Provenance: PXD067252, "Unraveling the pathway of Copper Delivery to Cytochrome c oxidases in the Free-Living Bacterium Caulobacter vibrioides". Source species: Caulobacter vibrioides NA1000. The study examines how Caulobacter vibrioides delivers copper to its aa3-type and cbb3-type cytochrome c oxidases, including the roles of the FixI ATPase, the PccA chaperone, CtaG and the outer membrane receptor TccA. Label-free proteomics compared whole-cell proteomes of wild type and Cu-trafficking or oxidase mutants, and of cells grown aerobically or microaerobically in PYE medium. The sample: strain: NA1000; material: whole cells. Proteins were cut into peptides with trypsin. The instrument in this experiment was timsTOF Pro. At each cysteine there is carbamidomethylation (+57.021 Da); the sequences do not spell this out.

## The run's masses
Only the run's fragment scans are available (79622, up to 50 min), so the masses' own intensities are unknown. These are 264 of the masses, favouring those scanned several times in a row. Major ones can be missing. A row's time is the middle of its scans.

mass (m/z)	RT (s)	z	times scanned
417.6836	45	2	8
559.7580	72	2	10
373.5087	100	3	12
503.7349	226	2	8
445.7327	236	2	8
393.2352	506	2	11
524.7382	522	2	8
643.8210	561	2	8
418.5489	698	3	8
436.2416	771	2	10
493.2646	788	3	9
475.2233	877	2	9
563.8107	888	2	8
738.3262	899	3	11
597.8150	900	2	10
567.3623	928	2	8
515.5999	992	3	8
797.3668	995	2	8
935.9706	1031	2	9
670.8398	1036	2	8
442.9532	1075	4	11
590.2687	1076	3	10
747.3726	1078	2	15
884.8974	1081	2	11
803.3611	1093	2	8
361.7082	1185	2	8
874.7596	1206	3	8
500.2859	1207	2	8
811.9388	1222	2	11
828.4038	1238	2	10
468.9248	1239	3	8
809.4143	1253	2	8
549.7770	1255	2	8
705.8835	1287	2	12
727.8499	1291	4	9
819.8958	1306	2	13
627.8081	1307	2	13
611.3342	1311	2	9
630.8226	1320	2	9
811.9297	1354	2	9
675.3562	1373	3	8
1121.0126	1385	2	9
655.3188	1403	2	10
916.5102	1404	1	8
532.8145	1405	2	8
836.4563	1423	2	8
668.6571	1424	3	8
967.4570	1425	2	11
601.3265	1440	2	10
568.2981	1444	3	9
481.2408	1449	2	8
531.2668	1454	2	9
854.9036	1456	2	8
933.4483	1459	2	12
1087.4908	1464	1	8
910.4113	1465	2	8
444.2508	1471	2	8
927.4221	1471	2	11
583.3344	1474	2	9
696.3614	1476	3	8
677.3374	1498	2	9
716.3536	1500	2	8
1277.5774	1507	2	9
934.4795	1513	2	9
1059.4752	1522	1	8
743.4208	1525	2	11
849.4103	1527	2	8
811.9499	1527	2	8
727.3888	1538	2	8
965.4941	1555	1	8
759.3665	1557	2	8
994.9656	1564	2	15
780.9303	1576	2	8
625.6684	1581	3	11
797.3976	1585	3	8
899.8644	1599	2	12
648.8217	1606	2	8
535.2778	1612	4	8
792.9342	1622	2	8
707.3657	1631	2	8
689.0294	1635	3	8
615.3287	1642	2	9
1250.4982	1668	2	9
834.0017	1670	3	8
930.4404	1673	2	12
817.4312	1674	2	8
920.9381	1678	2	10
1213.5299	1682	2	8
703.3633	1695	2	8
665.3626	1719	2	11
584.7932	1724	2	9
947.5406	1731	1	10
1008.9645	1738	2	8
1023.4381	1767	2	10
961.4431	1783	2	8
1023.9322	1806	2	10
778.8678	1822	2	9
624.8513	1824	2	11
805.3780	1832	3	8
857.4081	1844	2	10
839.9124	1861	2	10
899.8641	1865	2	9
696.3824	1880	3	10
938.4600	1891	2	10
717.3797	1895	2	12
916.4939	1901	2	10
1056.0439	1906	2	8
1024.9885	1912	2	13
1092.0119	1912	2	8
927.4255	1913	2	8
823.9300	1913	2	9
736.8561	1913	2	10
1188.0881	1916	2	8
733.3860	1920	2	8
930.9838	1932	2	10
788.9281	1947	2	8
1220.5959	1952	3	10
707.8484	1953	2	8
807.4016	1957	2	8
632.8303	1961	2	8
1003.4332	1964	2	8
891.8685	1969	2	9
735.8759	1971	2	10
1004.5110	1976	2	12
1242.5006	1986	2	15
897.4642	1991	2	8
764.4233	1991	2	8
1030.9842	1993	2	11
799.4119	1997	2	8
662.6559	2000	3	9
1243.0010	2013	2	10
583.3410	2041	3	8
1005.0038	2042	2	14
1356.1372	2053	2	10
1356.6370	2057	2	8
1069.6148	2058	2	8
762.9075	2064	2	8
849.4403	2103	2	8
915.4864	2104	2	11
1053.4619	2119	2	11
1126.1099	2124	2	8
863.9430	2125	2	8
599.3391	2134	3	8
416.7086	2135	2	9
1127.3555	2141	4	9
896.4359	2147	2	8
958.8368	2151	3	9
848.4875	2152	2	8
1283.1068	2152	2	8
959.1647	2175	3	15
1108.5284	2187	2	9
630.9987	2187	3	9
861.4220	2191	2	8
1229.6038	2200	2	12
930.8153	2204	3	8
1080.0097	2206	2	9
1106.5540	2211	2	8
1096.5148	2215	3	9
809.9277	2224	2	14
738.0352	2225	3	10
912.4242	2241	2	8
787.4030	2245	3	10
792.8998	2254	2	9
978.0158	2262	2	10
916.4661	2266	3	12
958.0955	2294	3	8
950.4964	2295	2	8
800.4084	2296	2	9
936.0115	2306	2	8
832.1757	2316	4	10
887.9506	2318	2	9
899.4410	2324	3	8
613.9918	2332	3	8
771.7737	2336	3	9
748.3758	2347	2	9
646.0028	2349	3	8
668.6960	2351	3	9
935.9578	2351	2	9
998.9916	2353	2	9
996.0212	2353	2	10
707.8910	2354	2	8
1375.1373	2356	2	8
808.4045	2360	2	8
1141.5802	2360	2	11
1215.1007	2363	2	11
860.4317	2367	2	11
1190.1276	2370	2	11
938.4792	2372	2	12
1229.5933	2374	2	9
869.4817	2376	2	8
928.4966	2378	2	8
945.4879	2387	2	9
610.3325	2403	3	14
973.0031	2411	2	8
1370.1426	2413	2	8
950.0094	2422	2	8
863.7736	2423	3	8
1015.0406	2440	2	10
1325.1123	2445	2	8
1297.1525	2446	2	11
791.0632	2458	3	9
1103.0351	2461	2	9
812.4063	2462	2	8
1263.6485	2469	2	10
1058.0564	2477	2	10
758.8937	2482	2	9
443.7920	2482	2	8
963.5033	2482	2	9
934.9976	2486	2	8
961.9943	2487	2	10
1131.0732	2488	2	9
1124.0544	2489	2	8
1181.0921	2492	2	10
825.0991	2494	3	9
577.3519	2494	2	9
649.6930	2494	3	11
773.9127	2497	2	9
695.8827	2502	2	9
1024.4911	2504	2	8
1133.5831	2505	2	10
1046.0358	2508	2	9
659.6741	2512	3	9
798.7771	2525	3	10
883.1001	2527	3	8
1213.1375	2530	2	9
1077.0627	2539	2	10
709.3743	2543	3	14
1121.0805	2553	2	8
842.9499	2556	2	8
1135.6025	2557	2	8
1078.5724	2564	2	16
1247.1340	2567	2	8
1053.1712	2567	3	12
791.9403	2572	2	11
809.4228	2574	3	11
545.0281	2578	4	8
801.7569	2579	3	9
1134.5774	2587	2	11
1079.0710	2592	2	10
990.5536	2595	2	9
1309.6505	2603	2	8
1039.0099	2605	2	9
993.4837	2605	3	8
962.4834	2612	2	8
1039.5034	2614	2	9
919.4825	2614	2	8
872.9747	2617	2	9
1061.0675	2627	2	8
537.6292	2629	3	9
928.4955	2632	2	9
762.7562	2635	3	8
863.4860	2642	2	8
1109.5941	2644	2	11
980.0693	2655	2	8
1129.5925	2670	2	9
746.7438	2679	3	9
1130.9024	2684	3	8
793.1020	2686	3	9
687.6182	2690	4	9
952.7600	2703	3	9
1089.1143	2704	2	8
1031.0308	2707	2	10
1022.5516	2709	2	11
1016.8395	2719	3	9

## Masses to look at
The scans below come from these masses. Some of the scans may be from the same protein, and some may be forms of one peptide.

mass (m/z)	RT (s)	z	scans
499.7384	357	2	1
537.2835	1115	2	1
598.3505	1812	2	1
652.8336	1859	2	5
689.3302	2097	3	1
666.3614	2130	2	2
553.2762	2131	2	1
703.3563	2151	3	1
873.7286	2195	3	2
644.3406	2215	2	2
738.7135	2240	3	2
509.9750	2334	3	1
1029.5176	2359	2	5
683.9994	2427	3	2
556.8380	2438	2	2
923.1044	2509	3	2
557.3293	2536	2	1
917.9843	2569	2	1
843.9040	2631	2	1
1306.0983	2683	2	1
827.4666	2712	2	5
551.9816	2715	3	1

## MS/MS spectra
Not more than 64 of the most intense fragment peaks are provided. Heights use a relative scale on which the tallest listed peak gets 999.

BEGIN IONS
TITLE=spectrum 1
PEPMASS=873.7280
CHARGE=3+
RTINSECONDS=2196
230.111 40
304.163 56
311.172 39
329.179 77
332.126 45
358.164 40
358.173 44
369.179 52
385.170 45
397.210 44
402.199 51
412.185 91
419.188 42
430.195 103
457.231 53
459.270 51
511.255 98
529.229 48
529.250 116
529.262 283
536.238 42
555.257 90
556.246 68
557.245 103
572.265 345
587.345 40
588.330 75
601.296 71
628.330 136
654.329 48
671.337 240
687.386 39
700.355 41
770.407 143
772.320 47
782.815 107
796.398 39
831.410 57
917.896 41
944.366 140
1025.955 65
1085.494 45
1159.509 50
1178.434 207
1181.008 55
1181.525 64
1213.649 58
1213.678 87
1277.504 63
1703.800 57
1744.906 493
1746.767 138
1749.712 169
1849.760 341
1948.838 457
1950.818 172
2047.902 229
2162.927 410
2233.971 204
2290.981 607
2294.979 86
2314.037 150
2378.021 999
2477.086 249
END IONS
First choice: AAVSGADVVVADTWVSM(+15.99)GDTDHDER [99%]
From: Ornithine carbamoyltransferase (argF, Q9A653)
Fragment assignments:
304.16: y2
311.17: b4-H2O
329.18: b4
419.19: y3
556.25: y4
572.27: b7
671.34: b8
770.41: b9
772.32: y6
782.82: y13²⁺
944.37: y8
1178.43: y10
1181.01: y22-NH3²⁺
1277.50: y11
1849.76: y16
1948.84: y17
2047.90: y18
2162.93: y19
2233.97: y20
2290.98: y21
2378.02: y22
2477.09: y23

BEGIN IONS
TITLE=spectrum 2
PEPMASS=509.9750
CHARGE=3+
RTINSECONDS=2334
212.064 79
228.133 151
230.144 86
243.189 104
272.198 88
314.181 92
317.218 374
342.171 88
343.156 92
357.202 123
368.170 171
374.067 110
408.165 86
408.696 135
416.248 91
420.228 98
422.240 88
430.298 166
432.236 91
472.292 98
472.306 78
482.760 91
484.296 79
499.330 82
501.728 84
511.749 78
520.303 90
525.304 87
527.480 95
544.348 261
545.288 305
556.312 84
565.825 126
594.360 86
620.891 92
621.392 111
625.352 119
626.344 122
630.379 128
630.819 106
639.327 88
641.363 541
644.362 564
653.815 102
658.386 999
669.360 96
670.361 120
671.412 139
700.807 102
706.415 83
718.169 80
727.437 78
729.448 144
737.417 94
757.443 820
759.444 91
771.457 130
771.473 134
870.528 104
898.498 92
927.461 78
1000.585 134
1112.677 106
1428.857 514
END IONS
First choice: VSTKLDLLNNLVAK [99%]
From: Phosphoglycerate kinase (pgk, B8H4J9)
Fragment assignments:
228.13: int LN
317.22: y3
416.25: b4
430.30: y4
544.35: y5
620.89: y11²⁺
621.39: y11²⁺+i
626.34: b6-H2O
641.36: y6-NH3
644.36: b6
658.39: y6
671.41: y12²⁺
706.42: y13-NH3²⁺
729.45: a7
757.44: b7
771.47: y7
870.53: b8
1112.68: y10
1428.86: y13

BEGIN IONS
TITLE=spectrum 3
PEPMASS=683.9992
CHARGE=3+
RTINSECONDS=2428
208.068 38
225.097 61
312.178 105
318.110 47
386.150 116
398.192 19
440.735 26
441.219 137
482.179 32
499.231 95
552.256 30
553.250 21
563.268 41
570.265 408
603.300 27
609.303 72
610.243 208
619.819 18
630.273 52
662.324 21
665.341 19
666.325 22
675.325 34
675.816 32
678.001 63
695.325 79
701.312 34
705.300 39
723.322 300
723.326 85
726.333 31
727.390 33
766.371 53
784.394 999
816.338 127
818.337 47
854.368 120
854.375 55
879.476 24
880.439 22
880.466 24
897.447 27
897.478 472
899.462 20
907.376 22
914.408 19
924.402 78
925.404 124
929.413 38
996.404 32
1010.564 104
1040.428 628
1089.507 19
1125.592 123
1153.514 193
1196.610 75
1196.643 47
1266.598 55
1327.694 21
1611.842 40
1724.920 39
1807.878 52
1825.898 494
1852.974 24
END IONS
First choice: SHPCQIMADILTIEEHR [99%]
From: Ornithine carbamoyltransferase (argF, Q9A653)
Fragment assignments:
225.10: b2
312.18: y2
318.11: int MAD
386.15: int PCQ
440.74: y7-NH3²⁺
441.22: y3
482.18: b4
499.23: int PCQI
552.26: y4-H2O
570.27: y4
609.30: y15³⁺
610.24: b5
630.27: int PCQIM
665.34: y5-H2O
666.33: y5-NH3
675.33: b12-H2O²⁺
675.82: b12-NH3²⁺
678.00: precursor-H2O³⁺
701.31: int PCQIMA
723.33: b6
784.39: y6
854.37: b7
879.48: y7-H2O
897.48: y7
925.40: b8
1010.56: y8
1040.43: b9
1125.59: y9
1153.51: b10
1196.64: y10
1266.60: b11
1807.88: y15-H2O
1825.90: y15

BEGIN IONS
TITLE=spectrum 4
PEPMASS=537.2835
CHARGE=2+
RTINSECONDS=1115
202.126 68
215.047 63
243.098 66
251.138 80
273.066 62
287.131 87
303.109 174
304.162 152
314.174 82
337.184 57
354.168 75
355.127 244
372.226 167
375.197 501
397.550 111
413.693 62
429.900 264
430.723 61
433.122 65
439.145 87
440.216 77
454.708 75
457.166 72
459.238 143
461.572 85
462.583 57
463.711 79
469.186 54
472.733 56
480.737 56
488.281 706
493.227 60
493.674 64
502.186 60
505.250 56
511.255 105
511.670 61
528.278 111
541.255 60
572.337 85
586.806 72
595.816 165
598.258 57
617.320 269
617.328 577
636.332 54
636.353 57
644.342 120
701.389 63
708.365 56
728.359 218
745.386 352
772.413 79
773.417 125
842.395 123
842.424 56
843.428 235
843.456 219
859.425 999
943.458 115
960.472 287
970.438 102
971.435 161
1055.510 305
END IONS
First choice: LTNQELAER [99%]
From: AsnC-family transcriptional regulator (CCNA_03270, A0A0H3CEG3)
Fragment assignments:
287.13: y2-NH3
304.16: y2
375.20: y3
440.22: b4-NH3
480.74: y8²⁺
488.28: y4
528.28: precursor-H2O²⁺
617.33: y5
728.36: y6-NH3
745.39: y6
842.40: y7-NH3
859.43: y7
943.46: y8-NH3
960.47: y8
Another precursor seems to contribute: CAAAELSPQK, 2+, precursor 537.77. Ions: b3 303.11, y3 372.23, y5 572.34, y7 772.41, y8 843.46

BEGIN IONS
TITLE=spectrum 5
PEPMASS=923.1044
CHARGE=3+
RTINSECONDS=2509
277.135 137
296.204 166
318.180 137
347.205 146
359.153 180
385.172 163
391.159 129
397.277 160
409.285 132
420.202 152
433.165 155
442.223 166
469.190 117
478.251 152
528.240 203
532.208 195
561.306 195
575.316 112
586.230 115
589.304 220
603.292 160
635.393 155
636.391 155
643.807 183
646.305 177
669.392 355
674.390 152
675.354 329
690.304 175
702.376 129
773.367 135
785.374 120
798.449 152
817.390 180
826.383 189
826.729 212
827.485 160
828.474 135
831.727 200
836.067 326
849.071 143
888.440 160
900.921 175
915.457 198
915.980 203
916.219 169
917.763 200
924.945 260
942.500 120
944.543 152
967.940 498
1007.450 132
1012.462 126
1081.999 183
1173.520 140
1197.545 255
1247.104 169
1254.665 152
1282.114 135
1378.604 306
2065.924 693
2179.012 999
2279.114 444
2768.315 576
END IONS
First choice: FGAVDVLMNNAGVGGGGDAFAGDDAWKR [60%]
From: Short chain dehydrogenase (CCNA_03799, A0A0H3CG21), if the peptide is right
Fragment assignments:
561.31: a6
589.30: b6
674.39: a7
675.35: y5
702.38: b7
773.37: y6-NH3
967.94: y20²⁺
1282.11: y26²⁺
2065.92: y21
2179.01: y22

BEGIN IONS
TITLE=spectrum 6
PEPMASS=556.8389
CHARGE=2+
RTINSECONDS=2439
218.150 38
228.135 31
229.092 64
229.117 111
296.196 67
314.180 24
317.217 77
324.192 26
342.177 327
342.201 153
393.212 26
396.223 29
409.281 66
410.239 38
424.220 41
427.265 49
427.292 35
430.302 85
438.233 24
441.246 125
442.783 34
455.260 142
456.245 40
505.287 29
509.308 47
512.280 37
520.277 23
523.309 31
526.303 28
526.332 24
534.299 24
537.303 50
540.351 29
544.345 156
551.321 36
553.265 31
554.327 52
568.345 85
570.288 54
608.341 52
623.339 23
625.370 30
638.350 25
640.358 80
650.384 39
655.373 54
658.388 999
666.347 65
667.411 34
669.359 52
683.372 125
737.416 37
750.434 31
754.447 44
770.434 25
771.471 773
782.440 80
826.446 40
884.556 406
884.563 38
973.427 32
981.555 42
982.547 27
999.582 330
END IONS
Compared with scan 2, this peptide measures about 415.24 Da lighter. Shared peaks include that scan's y3, y4, y5, y6 and y7. Shifted by that mass: that scan's b6 to 229.12 (b2 here), b7 to 342.20 (b3 here).
First choice: LDLLNNLVAK [99%]
From: Phosphoglycerate kinase (pgk, B8H4J9)
Fragment assignments:
218.15: y2
228.14: int LN
229.09: int NN
229.12: b2
317.22: y3
324.19: b3-H2O
342.18: int LNN
342.20: b3
430.30: y4
441.25: int NNLV
442.78: y8²⁺
455.26: int LLNN
456.25: int DLLN
544.35: y5
551.32: b5-H2O
655.37: a6
658.39: y6
666.35: b6-NH3
683.37: b6
754.45: y7-NH3
771.47: y7
884.56: y8
982.55: y9-NH3
999.58: y9

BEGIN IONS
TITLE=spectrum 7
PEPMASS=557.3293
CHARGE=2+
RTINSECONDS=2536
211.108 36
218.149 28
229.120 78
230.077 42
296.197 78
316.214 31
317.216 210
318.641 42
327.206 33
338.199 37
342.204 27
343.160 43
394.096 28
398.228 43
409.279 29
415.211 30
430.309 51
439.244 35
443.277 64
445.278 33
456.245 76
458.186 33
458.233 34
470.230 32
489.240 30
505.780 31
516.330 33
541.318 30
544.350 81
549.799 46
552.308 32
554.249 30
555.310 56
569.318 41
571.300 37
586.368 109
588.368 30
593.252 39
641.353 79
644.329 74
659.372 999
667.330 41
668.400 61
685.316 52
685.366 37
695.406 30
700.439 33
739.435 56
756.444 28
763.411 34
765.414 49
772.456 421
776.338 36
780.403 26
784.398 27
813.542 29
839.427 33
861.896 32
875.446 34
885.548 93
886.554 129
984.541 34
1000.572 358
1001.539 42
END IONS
Against scan 6, the neutral mass is about 0.98 Da heavier. The peaks in common include scan 6's b2, b3, y2, y3, y4 and y5. Shifted by that mass, divided by the ion's charge: scan 6's y6 to 659.37, y7 to 772.46, y8 to 885.55, y8²⁺ to 443.28, y9 to 1000.57.
First choice: LDLLN(+0.98)NLVAK [95%] / LDLLNN(+0.98)LVAK [5%]
From: Phosphoglycerate kinase (pgk, B8H4J9)
Fragment assignments, taking the likeliest candidate:
211.11: b2-H2O
218.15: y2
229.12: b2
230.08: int N(+0.98)N
317.22: y3
327.21: int NLV
342.20: b3
343.16: int LN(+0.98)N
430.31: y4
443.28: y8²⁺
456.25: int LLN(+0.98)N
544.35: y5
552.31: b5-H2O
659.37: y6
667.33: b6-NH3
772.46: y7
780.40: b7-NH3
885.55: y8
1000.57: y9

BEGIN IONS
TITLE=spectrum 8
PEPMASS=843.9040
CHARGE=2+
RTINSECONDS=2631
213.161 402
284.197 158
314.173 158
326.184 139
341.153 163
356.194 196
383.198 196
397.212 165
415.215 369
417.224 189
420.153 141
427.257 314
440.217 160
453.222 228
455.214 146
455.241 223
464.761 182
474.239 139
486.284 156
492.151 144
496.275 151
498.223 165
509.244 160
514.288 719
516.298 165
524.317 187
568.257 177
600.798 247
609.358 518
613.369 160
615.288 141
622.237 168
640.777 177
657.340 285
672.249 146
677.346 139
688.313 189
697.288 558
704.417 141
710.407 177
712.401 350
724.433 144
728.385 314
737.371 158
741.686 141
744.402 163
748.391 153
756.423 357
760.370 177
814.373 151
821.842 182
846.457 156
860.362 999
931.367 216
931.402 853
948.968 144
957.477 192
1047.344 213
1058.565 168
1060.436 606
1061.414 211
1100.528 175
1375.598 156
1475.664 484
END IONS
First choice: VIVDSLEAYEDFMR [99%]
From: AsnC-family transcriptional regulator (CCNA_03270, A0A0H3CEG3)
Fragment assignments:
213.16: b2
314.17: int LEA
427.26: b4
453.22: y3
496.28: b5-H2O
514.29: b5
568.26: y4
609.36: b6-H2O
697.29: y5
756.42: b7
860.36: y6
931.40: y7
1060.44: y8
1375.60: y11

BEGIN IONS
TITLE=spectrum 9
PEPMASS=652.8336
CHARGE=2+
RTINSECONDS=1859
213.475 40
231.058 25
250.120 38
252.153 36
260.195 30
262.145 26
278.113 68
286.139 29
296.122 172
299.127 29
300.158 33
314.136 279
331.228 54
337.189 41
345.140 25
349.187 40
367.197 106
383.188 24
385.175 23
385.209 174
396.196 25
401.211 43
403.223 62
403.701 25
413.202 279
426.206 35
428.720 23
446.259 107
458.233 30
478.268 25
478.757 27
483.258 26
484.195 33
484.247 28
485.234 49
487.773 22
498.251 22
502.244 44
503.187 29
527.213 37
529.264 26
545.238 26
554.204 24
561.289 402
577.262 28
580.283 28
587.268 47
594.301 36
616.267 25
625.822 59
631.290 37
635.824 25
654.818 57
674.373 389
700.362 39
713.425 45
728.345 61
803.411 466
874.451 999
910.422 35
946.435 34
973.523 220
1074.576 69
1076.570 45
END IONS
First choice: none found

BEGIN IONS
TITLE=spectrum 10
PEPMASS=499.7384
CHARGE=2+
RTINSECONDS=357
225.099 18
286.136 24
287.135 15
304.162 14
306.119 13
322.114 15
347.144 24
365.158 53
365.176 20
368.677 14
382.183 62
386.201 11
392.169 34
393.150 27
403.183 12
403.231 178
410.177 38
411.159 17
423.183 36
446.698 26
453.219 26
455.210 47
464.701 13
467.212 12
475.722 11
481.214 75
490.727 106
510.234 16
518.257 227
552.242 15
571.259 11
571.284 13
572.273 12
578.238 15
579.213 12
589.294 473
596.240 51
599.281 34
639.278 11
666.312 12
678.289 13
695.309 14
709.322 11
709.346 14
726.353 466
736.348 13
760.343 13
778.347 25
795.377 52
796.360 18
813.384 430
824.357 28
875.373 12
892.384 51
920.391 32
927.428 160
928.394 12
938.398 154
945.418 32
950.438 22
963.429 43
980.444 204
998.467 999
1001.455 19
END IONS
First choice: ANSHADVER [99%]
From: Ornithine carbamoyltransferase (argF, Q9A653)
Fragment assignments:
225.10: int SH
287.14: y2-NH3
304.16: y2
382.18: a4
386.20: y3-NH3
392.17: b4-H2O
393.15: b4-NH3
403.23: y3
410.18: b4
453.22: a5
455.21: y8-H2O²⁺
481.21: b5
490.73: precursor-H2O²⁺
518.26: y4
571.28: y5-H2O
572.27: y5-NH3
579.21: b6-NH3
589.29: y5
596.24: b6
678.29: b7-NH3
695.31: b7
709.32: y6-NH3
726.35: y6
795.38: y7-H2O
796.36: y7-NH3
813.38: y7
824.36: b8
927.43: y8
998.47: precursor

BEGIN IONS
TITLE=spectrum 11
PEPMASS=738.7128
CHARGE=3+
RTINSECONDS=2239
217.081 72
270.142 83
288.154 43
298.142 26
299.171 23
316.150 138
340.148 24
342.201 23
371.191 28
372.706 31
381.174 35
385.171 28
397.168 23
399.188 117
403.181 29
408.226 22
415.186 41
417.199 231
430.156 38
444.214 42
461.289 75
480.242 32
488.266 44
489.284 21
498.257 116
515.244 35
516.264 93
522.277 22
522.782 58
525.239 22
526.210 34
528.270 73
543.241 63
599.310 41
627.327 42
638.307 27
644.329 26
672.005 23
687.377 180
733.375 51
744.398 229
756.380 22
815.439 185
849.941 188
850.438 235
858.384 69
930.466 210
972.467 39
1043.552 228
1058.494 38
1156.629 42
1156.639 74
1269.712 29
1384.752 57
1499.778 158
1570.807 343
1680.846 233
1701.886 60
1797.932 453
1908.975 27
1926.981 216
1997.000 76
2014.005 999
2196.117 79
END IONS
First choice: SLSEVQADDLILDAGPESAKR [99%]
From: Phosphoglycerate kinase (pgk, B8H4J9)
Fragment assignments:
217.08: int SE
270.14: b3-H2O
288.15: b3
298.14: int SEV-H2O
299.17: int VQA
316.15: int SEV
342.20: int DLI
372.71: y7²⁺
385.17: int PESA
399.19: b4-H2O
408.23: y8²⁺
415.19: int ADDL
417.20: b4
430.16: int QADD
461.29: y4
498.26: b5-H2O
516.26: b5
522.28: y10²⁺
644.33: b6
672.01: y19³⁺
687.38: y6
744.40: y7
815.44: y8
849.94: y16²⁺
850.44: y16²⁺+i
930.47: y9
1043.55: y10
1058.49: b10
1156.63: y11
1269.71: y12
1384.75: y13
1499.78: y14
1570.81: y15
1680.85: y16-H2O
1797.93: y17
1908.98: y18-H2O
1926.98: y18
1997.00: y19-NH3
2014.01: y19

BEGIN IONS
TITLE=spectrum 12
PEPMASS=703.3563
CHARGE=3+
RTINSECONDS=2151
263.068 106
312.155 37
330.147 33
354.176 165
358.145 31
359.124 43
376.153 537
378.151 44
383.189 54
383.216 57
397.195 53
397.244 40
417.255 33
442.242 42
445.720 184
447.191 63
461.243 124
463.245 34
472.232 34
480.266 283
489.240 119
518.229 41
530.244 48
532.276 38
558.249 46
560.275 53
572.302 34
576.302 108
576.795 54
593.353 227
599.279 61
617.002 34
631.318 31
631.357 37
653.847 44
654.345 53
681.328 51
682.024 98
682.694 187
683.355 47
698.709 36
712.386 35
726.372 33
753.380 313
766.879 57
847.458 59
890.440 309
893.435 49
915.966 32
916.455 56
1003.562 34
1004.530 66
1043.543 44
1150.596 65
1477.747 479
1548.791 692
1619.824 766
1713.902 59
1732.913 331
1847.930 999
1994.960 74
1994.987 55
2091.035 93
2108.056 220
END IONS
First choice: LM(+15.99)DLAAGNGVFLHCLPAHR [99%]
From: Ornithine carbamoyltransferase (argF, Q9A653)
Fragment assignments:
263.07: int M(+15.99)D
312.16: b3-CH4SO
358.15: b3-H2O
376.15: b3
383.22: y3
445.72: y7²⁺
447.19: int M(+15.99)DLA
461.24: a4
463.25: y4-NH3
480.27: y4
489.24: b4
558.25: int FLHC
560.28: b5
593.35: y5
631.32: b6
653.85: y11²⁺
654.35: y11²⁺+i
682.02: precursor-CH4SO³⁺
753.38: y6
890.44: y7
915.97: y17-NH3²⁺
1150.60: y9
1477.75: y13
1548.79: y14
1619.82: y15
1732.91: y16
1847.93: y17
1994.96: y18
2108.06: precursor

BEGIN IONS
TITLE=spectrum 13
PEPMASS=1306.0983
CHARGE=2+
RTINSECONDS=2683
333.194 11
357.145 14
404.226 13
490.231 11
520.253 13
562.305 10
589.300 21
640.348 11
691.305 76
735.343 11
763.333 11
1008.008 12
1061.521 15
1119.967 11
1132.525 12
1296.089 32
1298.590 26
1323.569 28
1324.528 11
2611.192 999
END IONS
First choice: FGAVDVLMNNAGVGGGGDAFAGDDAWK [90%]
From: Short chain dehydrogenase (CCNA_03799, A0A0H3CG21)
Fragment assignments:
333.19: y2
404.23: y3
490.23: b5
589.30: b6
691.31: y6
1061.52: b10
1132.53: b11
1323.57: y14
2611.19: precursor

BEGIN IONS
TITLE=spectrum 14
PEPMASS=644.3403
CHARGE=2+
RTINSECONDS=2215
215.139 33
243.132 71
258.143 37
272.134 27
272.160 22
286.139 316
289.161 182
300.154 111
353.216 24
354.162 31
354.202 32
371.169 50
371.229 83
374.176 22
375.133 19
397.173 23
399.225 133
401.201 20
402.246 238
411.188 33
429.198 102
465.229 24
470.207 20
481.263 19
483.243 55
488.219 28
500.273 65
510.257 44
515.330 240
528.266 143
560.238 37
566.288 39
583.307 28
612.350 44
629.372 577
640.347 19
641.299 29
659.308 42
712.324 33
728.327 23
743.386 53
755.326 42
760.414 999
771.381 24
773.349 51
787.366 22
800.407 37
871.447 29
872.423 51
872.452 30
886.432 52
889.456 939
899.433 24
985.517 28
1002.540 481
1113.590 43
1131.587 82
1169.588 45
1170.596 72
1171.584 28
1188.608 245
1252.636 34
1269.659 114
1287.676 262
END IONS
First choice: VGELEMNLINR [99%]
From: Two-component response regulator (CCNA_02845, A0A0H3CD88)
Fragment assignments:
215.14: int EL-CO
243.13: int EL
258.14: a3
272.13: y2-NH3
286.14: b3
289.16: y2
300.15: int GEL
371.23: a4
374.18: int LEM
375.13: int EMN
399.23: b4
402.25: y3
429.20: int GELE
488.22: int LEMN
500.27: a5
510.26: b5-H2O
515.33: y4
528.27: b5
612.35: y5-NH3
629.37: y5
641.30: b6-H2O
659.31: b6
743.39: y6-NH3
760.41: y6
773.35: b7
871.45: y7-H2O
872.42: y7-NH3
872.45: y7-H2O+i
886.43: b8
889.46: y7
985.52: y8-NH3
1002.54: y8
1131.59: y9
1170.60: y10-H2O
1171.58: y10-NH3
1188.61: y10
1287.68: precursor

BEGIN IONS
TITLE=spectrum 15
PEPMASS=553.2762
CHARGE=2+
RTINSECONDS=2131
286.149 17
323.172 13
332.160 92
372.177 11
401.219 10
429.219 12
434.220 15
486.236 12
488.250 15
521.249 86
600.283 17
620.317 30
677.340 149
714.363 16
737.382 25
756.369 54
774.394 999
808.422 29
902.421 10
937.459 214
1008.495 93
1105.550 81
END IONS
First choice: PAYPGVSMQR [99%]
From: Phosphoglycerate kinase (pgk, B8H4J9)
Fragment assignments:
286.15: y2-NH3
332.16: b3
401.22: a4
429.22: b4
434.22: y3
486.24: b5
521.25: y4
600.28: int PGVSMQ
620.32: y5
677.34: y6
774.39: y7
937.46: y8
1008.50: y9
1105.55: precursor

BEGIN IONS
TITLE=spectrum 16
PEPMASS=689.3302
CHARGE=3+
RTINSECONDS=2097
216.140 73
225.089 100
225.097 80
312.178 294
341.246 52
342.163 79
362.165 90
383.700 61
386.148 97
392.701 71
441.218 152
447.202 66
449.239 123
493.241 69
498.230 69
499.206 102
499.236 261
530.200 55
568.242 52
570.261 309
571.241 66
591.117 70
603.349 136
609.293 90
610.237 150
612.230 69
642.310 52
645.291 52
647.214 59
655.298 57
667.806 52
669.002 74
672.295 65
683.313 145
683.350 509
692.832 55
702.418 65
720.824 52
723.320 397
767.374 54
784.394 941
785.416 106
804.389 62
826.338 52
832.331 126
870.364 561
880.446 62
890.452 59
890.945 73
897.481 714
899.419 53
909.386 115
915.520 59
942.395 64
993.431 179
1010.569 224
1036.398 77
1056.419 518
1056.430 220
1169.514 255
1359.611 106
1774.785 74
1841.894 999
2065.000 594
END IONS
Against scan 3, this peptide measures about 15.99 Da heavier. The peaks in common include that scan's b5, b6, y2, y3, y4, y6, y7 and y8. Shifted by that mass: that scan's b7 to 870.36, b9 to 1056.42, b10 to 1169.51, y15 to 1841.89.
First choice: SHPCQIM(+15.99)ADILTIEEHR [99%]
From: Ornithine carbamoyltransferase (argF, Q9A653)
Fragment assignments:
225.10: b2
312.18: y2
362.17: b6²⁺
383.70: y6-H2O²⁺
386.15: int PCQ
392.70: y6²⁺
441.22: y3
449.24: y7²⁺
499.24: int PCQI
570.26: y4
610.24: b5
683.31: b12-H2O²⁺
683.35: y5
723.32: b6
767.37: y6-NH3
784.39: y6
804.39: b14-H2O²⁺
870.36: b7
880.45: y7-NH3
897.48: y7
1010.57: y8
1056.42: b9
1169.51: b10
1841.89: y15

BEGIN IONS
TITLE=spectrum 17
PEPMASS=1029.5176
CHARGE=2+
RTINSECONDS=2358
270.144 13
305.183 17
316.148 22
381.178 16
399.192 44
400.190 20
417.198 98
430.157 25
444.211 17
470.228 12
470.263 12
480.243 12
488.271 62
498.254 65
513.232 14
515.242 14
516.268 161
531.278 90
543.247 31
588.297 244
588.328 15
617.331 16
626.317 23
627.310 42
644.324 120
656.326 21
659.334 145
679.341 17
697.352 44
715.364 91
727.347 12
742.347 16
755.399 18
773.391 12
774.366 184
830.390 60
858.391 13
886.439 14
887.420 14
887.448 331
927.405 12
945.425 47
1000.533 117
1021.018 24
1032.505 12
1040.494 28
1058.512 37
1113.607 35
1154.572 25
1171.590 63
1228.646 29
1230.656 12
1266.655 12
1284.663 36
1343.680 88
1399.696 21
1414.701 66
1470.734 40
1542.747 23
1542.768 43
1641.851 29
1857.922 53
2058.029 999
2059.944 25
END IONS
Compared with scan 11, the neutral mass is about 156.10 Da lighter. Shared peaks include that scan's b4, b5, b6 and b10. Moved by the same mass: that scan's y6 to 531.28 (y5 here), y7 to 588.30 (y6 here), y8 to 659.33 (y7 here), y9 to 774.37 (y8 here), y10 to 887.45 (y9 here).
First choice: SLSEVQADDLILDAGPESAK [99%]
From: Phosphoglycerate kinase (pgk, B8H4J9)
Fragment assignments:
270.14: b3-H2O
305.18: y3
399.19: b4-H2O
417.20: b4
430.16: int QADD
444.21: int SEVQ
488.27: a5
498.25: b5-H2O
516.27: b5
531.28: y5
588.30: y6
626.32: b6-H2O
644.32: b6
659.33: y7
697.35: b7-H2O
715.36: b7
774.37: y8
830.39: b8
887.45: y9
927.41: b9-H2O
945.43: b9
1000.53: y10
1040.49: b10-H2O
1058.51: b10
1113.61: y11
1154.57: b11-NH3
1171.59: b11
1228.65: y12
1266.66: b12-H2O
1284.66: b12
1343.68: y13
1399.70: b13
1414.70: y14
1470.73: b14
1542.77: y15
1641.85: y16
1857.92: y18
2058.03: precursor

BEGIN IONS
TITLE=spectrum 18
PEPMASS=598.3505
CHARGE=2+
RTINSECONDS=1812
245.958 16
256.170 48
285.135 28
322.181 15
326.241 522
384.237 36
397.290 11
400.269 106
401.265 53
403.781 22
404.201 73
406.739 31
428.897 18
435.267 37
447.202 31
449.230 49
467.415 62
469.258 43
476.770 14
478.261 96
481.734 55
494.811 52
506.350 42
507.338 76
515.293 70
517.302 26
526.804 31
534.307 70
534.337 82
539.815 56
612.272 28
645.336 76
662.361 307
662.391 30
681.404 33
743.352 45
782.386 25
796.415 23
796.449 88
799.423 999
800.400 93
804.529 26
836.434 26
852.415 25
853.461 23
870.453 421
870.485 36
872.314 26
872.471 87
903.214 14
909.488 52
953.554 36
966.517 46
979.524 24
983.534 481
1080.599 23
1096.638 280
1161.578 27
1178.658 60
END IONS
First choice: VLLAHFDRPK [99%]
From: Phosphoglycerate kinase (pgk, B8H4J9)
Fragment assignments:
285.14: int HF
326.24: b3
400.27: y3
435.27: int LLAH
476.77: b8²⁺
515.29: y4
534.34: b5
539.82: y9-H2O²⁺
645.34: y5-NH3
662.36: y5
681.40: b6
782.39: y6-NH3
796.45: b7
799.42: y6
870.45: y7
966.52: y8-NH3
983.53: y8
1096.64: y9

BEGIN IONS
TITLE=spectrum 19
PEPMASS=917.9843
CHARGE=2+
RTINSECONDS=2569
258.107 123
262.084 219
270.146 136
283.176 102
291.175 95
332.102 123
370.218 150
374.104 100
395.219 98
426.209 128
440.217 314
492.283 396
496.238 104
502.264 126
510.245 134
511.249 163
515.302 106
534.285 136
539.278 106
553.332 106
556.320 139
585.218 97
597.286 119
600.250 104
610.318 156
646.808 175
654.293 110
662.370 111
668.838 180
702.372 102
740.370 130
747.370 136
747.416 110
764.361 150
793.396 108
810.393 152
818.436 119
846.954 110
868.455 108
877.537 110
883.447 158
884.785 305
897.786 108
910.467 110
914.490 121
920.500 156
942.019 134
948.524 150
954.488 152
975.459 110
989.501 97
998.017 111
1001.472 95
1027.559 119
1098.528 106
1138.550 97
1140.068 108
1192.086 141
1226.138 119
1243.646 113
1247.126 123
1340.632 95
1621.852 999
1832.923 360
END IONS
First choice: AAAPEAVEAISYGLPTFK [90%]
From: YdhG-like domain-containing protein (CCNA_03530, A0A0H3CCH3)
Fragment assignments:
440.22: b5
492.28: y4
511.25: b6
597.29: int PEAVEA
610.32: b7
810.39: b9
846.95: y16²⁺
1621.85: y15

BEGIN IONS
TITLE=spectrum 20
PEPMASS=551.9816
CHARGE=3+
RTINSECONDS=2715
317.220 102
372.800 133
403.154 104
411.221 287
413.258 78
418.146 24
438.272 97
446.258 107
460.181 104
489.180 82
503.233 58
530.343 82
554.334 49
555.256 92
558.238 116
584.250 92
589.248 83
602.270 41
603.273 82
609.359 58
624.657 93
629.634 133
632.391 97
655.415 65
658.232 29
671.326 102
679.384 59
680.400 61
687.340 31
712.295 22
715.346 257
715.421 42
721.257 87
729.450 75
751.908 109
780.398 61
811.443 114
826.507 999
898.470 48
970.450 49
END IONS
First choice: AAGCELLLPVDVVVAK [90%]
From: Phosphoglycerate kinase (pgk, B8H4J9)
Fragment assignments:
317.22: y3
489.18: b5
584.25: b6-H2O
602.27: b6
609.36: int PVDVVV
715.35: b7
729.45: y7
826.51: y8

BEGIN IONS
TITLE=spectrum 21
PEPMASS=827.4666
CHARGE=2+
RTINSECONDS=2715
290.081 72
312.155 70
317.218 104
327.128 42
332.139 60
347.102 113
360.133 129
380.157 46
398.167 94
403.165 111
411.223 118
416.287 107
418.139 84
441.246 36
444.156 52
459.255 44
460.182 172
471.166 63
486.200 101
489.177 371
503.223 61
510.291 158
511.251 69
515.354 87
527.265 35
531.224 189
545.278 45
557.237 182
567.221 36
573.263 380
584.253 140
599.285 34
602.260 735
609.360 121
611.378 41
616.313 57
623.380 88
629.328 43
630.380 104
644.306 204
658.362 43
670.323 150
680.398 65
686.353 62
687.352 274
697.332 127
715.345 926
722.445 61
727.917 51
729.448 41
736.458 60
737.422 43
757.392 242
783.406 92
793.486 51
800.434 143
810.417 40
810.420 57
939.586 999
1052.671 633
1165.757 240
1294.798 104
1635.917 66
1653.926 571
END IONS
Same neutral mass as scan 20, at another charge and at about the same time. Shared peaks include scan 20's b5, b6, b7, y3 and y7.
First choice: AAGCELLLPVDVVVAK [99%]
From: Phosphoglycerate kinase (pgk, B8H4J9)
Fragment assignments:
290.08: int CE
312.16: int PVD
317.22: y3
332.14: a4
347.10: int GCE
360.13: b4
403.17: int CEL
411.22: int PVDV
416.29: y4
418.14: int AGCE
471.17: b5-H2O
489.18: b5
510.29: int PVDVV
515.35: y5
584.25: b6-H2O
602.26: b6
609.36: int PVDVVV
630.38: y6
687.35: a7
697.33: b7-H2O
715.35: b7
727.92: y13²⁺
729.45: y7
810.42: b8-H2O
939.59: y9
1052.67: y10
1165.76: y11
1294.80: y12
1653.93: precursor

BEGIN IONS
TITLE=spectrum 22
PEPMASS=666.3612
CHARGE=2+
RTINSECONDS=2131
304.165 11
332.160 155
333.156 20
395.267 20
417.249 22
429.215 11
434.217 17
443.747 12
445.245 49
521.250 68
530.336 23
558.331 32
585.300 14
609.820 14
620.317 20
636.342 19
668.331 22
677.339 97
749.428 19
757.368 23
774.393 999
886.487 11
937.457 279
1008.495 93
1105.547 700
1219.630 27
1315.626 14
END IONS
Compared with scan 15, the neutral mass is about 226.17 Da heavier. Recurring here: scan 15's y3, y4, y5, y6, y7, y8 and y9. Shifted by that mass: that scan's b3 to 558.33 (b5 here).
First choice: LLPAYPGVSMQR [99%]
From: Phosphoglycerate kinase (pgk, B8H4J9)
Fragment assignments:
332.16: int PAY
395.27: b4
429.22: int PAYP
434.22: y3
445.25: int LPAY
521.25: y4
530.34: a5
558.33: b5
585.30: int PAYPGV
609.82: y11²⁺
620.32: y5
677.34: y6
757.37: y7-NH3
774.39: y7
937.46: y8
1008.50: y9
1105.55: y10

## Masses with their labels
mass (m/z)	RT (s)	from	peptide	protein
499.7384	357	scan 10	ANSHADVER	argF
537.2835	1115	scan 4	LTNQELAER	AsnC-family transcriptional regulator (A0A0H3CEG3)
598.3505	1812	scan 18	VLLAHFDRPK	pgk
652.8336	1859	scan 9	no label	-
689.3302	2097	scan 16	SHPCQIM(+15.99)ADILTIEEHR	argF
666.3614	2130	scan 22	LLPAYPGVSMQR	pgk
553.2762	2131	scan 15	PAYPGVSMQR	pgk
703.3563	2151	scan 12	LM(+15.99)DLAAGNGVFLHCLPAHR	argF
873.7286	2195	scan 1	AAVSGADVVVADTWVSM(+15.99)GDTDHDER	argF
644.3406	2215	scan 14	VGELEMNLINR	Two-component response regulator (A0A0H3CD88)
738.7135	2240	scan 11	SLSEVQADDLILDAGPESAKR	pgk
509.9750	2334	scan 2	VSTKLDLLNNLVAK	pgk
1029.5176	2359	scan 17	SLSEVQADDLILDAGPESAK	pgk
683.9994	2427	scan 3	SHPCQIMADILTIEEHR	argF
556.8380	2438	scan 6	LDLLNNLVAK	pgk
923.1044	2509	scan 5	FGAVDVLMNNAGVGGGGDAFAGDDAWKR (uncertain)	Short chain dehydrogenase (A0A0H3CG21), if the peptide is right
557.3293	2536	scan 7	LDLLN(+0.98)NLVAK (site uncertain)	pgk
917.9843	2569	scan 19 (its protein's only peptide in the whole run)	AAAPEAVEAISYGLPTFK	YdhG-like domain-containing protein (A0A0H3CCH3) (rests on one peptide)
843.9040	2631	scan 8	VIVDSLEAYEDFMR	AsnC-family transcriptional regulator (A0A0H3CEG3)
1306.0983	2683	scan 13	FGAVDVLMNNAGVGGGGDAFAGDDAWK	Short chain dehydrogenase (A0A0H3CG21)
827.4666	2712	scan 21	AAGCELLLPVDVVVAK	pgk
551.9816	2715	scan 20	AAGCELLLPVDVVVAK	pgk

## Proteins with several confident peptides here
- Scans 1, 3, 10, 12 and 16: 4 peptides of Ornithine carbamoyltransferase (argF, Q9A653). These scans cover residues 111-119, 136-152, 217-241 and 254-272 of its 311 residues.
- Scans 2, 6, 7, 11, 15, 17, 18, 20, 21 and 22: 8 peptides of Phosphoglycerate kinase (pgk, B8H4J9). These scans cover residues 55-64, 162-173, 198-211, 255-270 and 282-302 of its 396 residues.
- Scans 4 and 8: 2 peptides of AsnC-family transcriptional regulator (CCNA_03270, A0A0H3CEG3). These scans cover residues 18-26 and 108-121 of its 152 residues.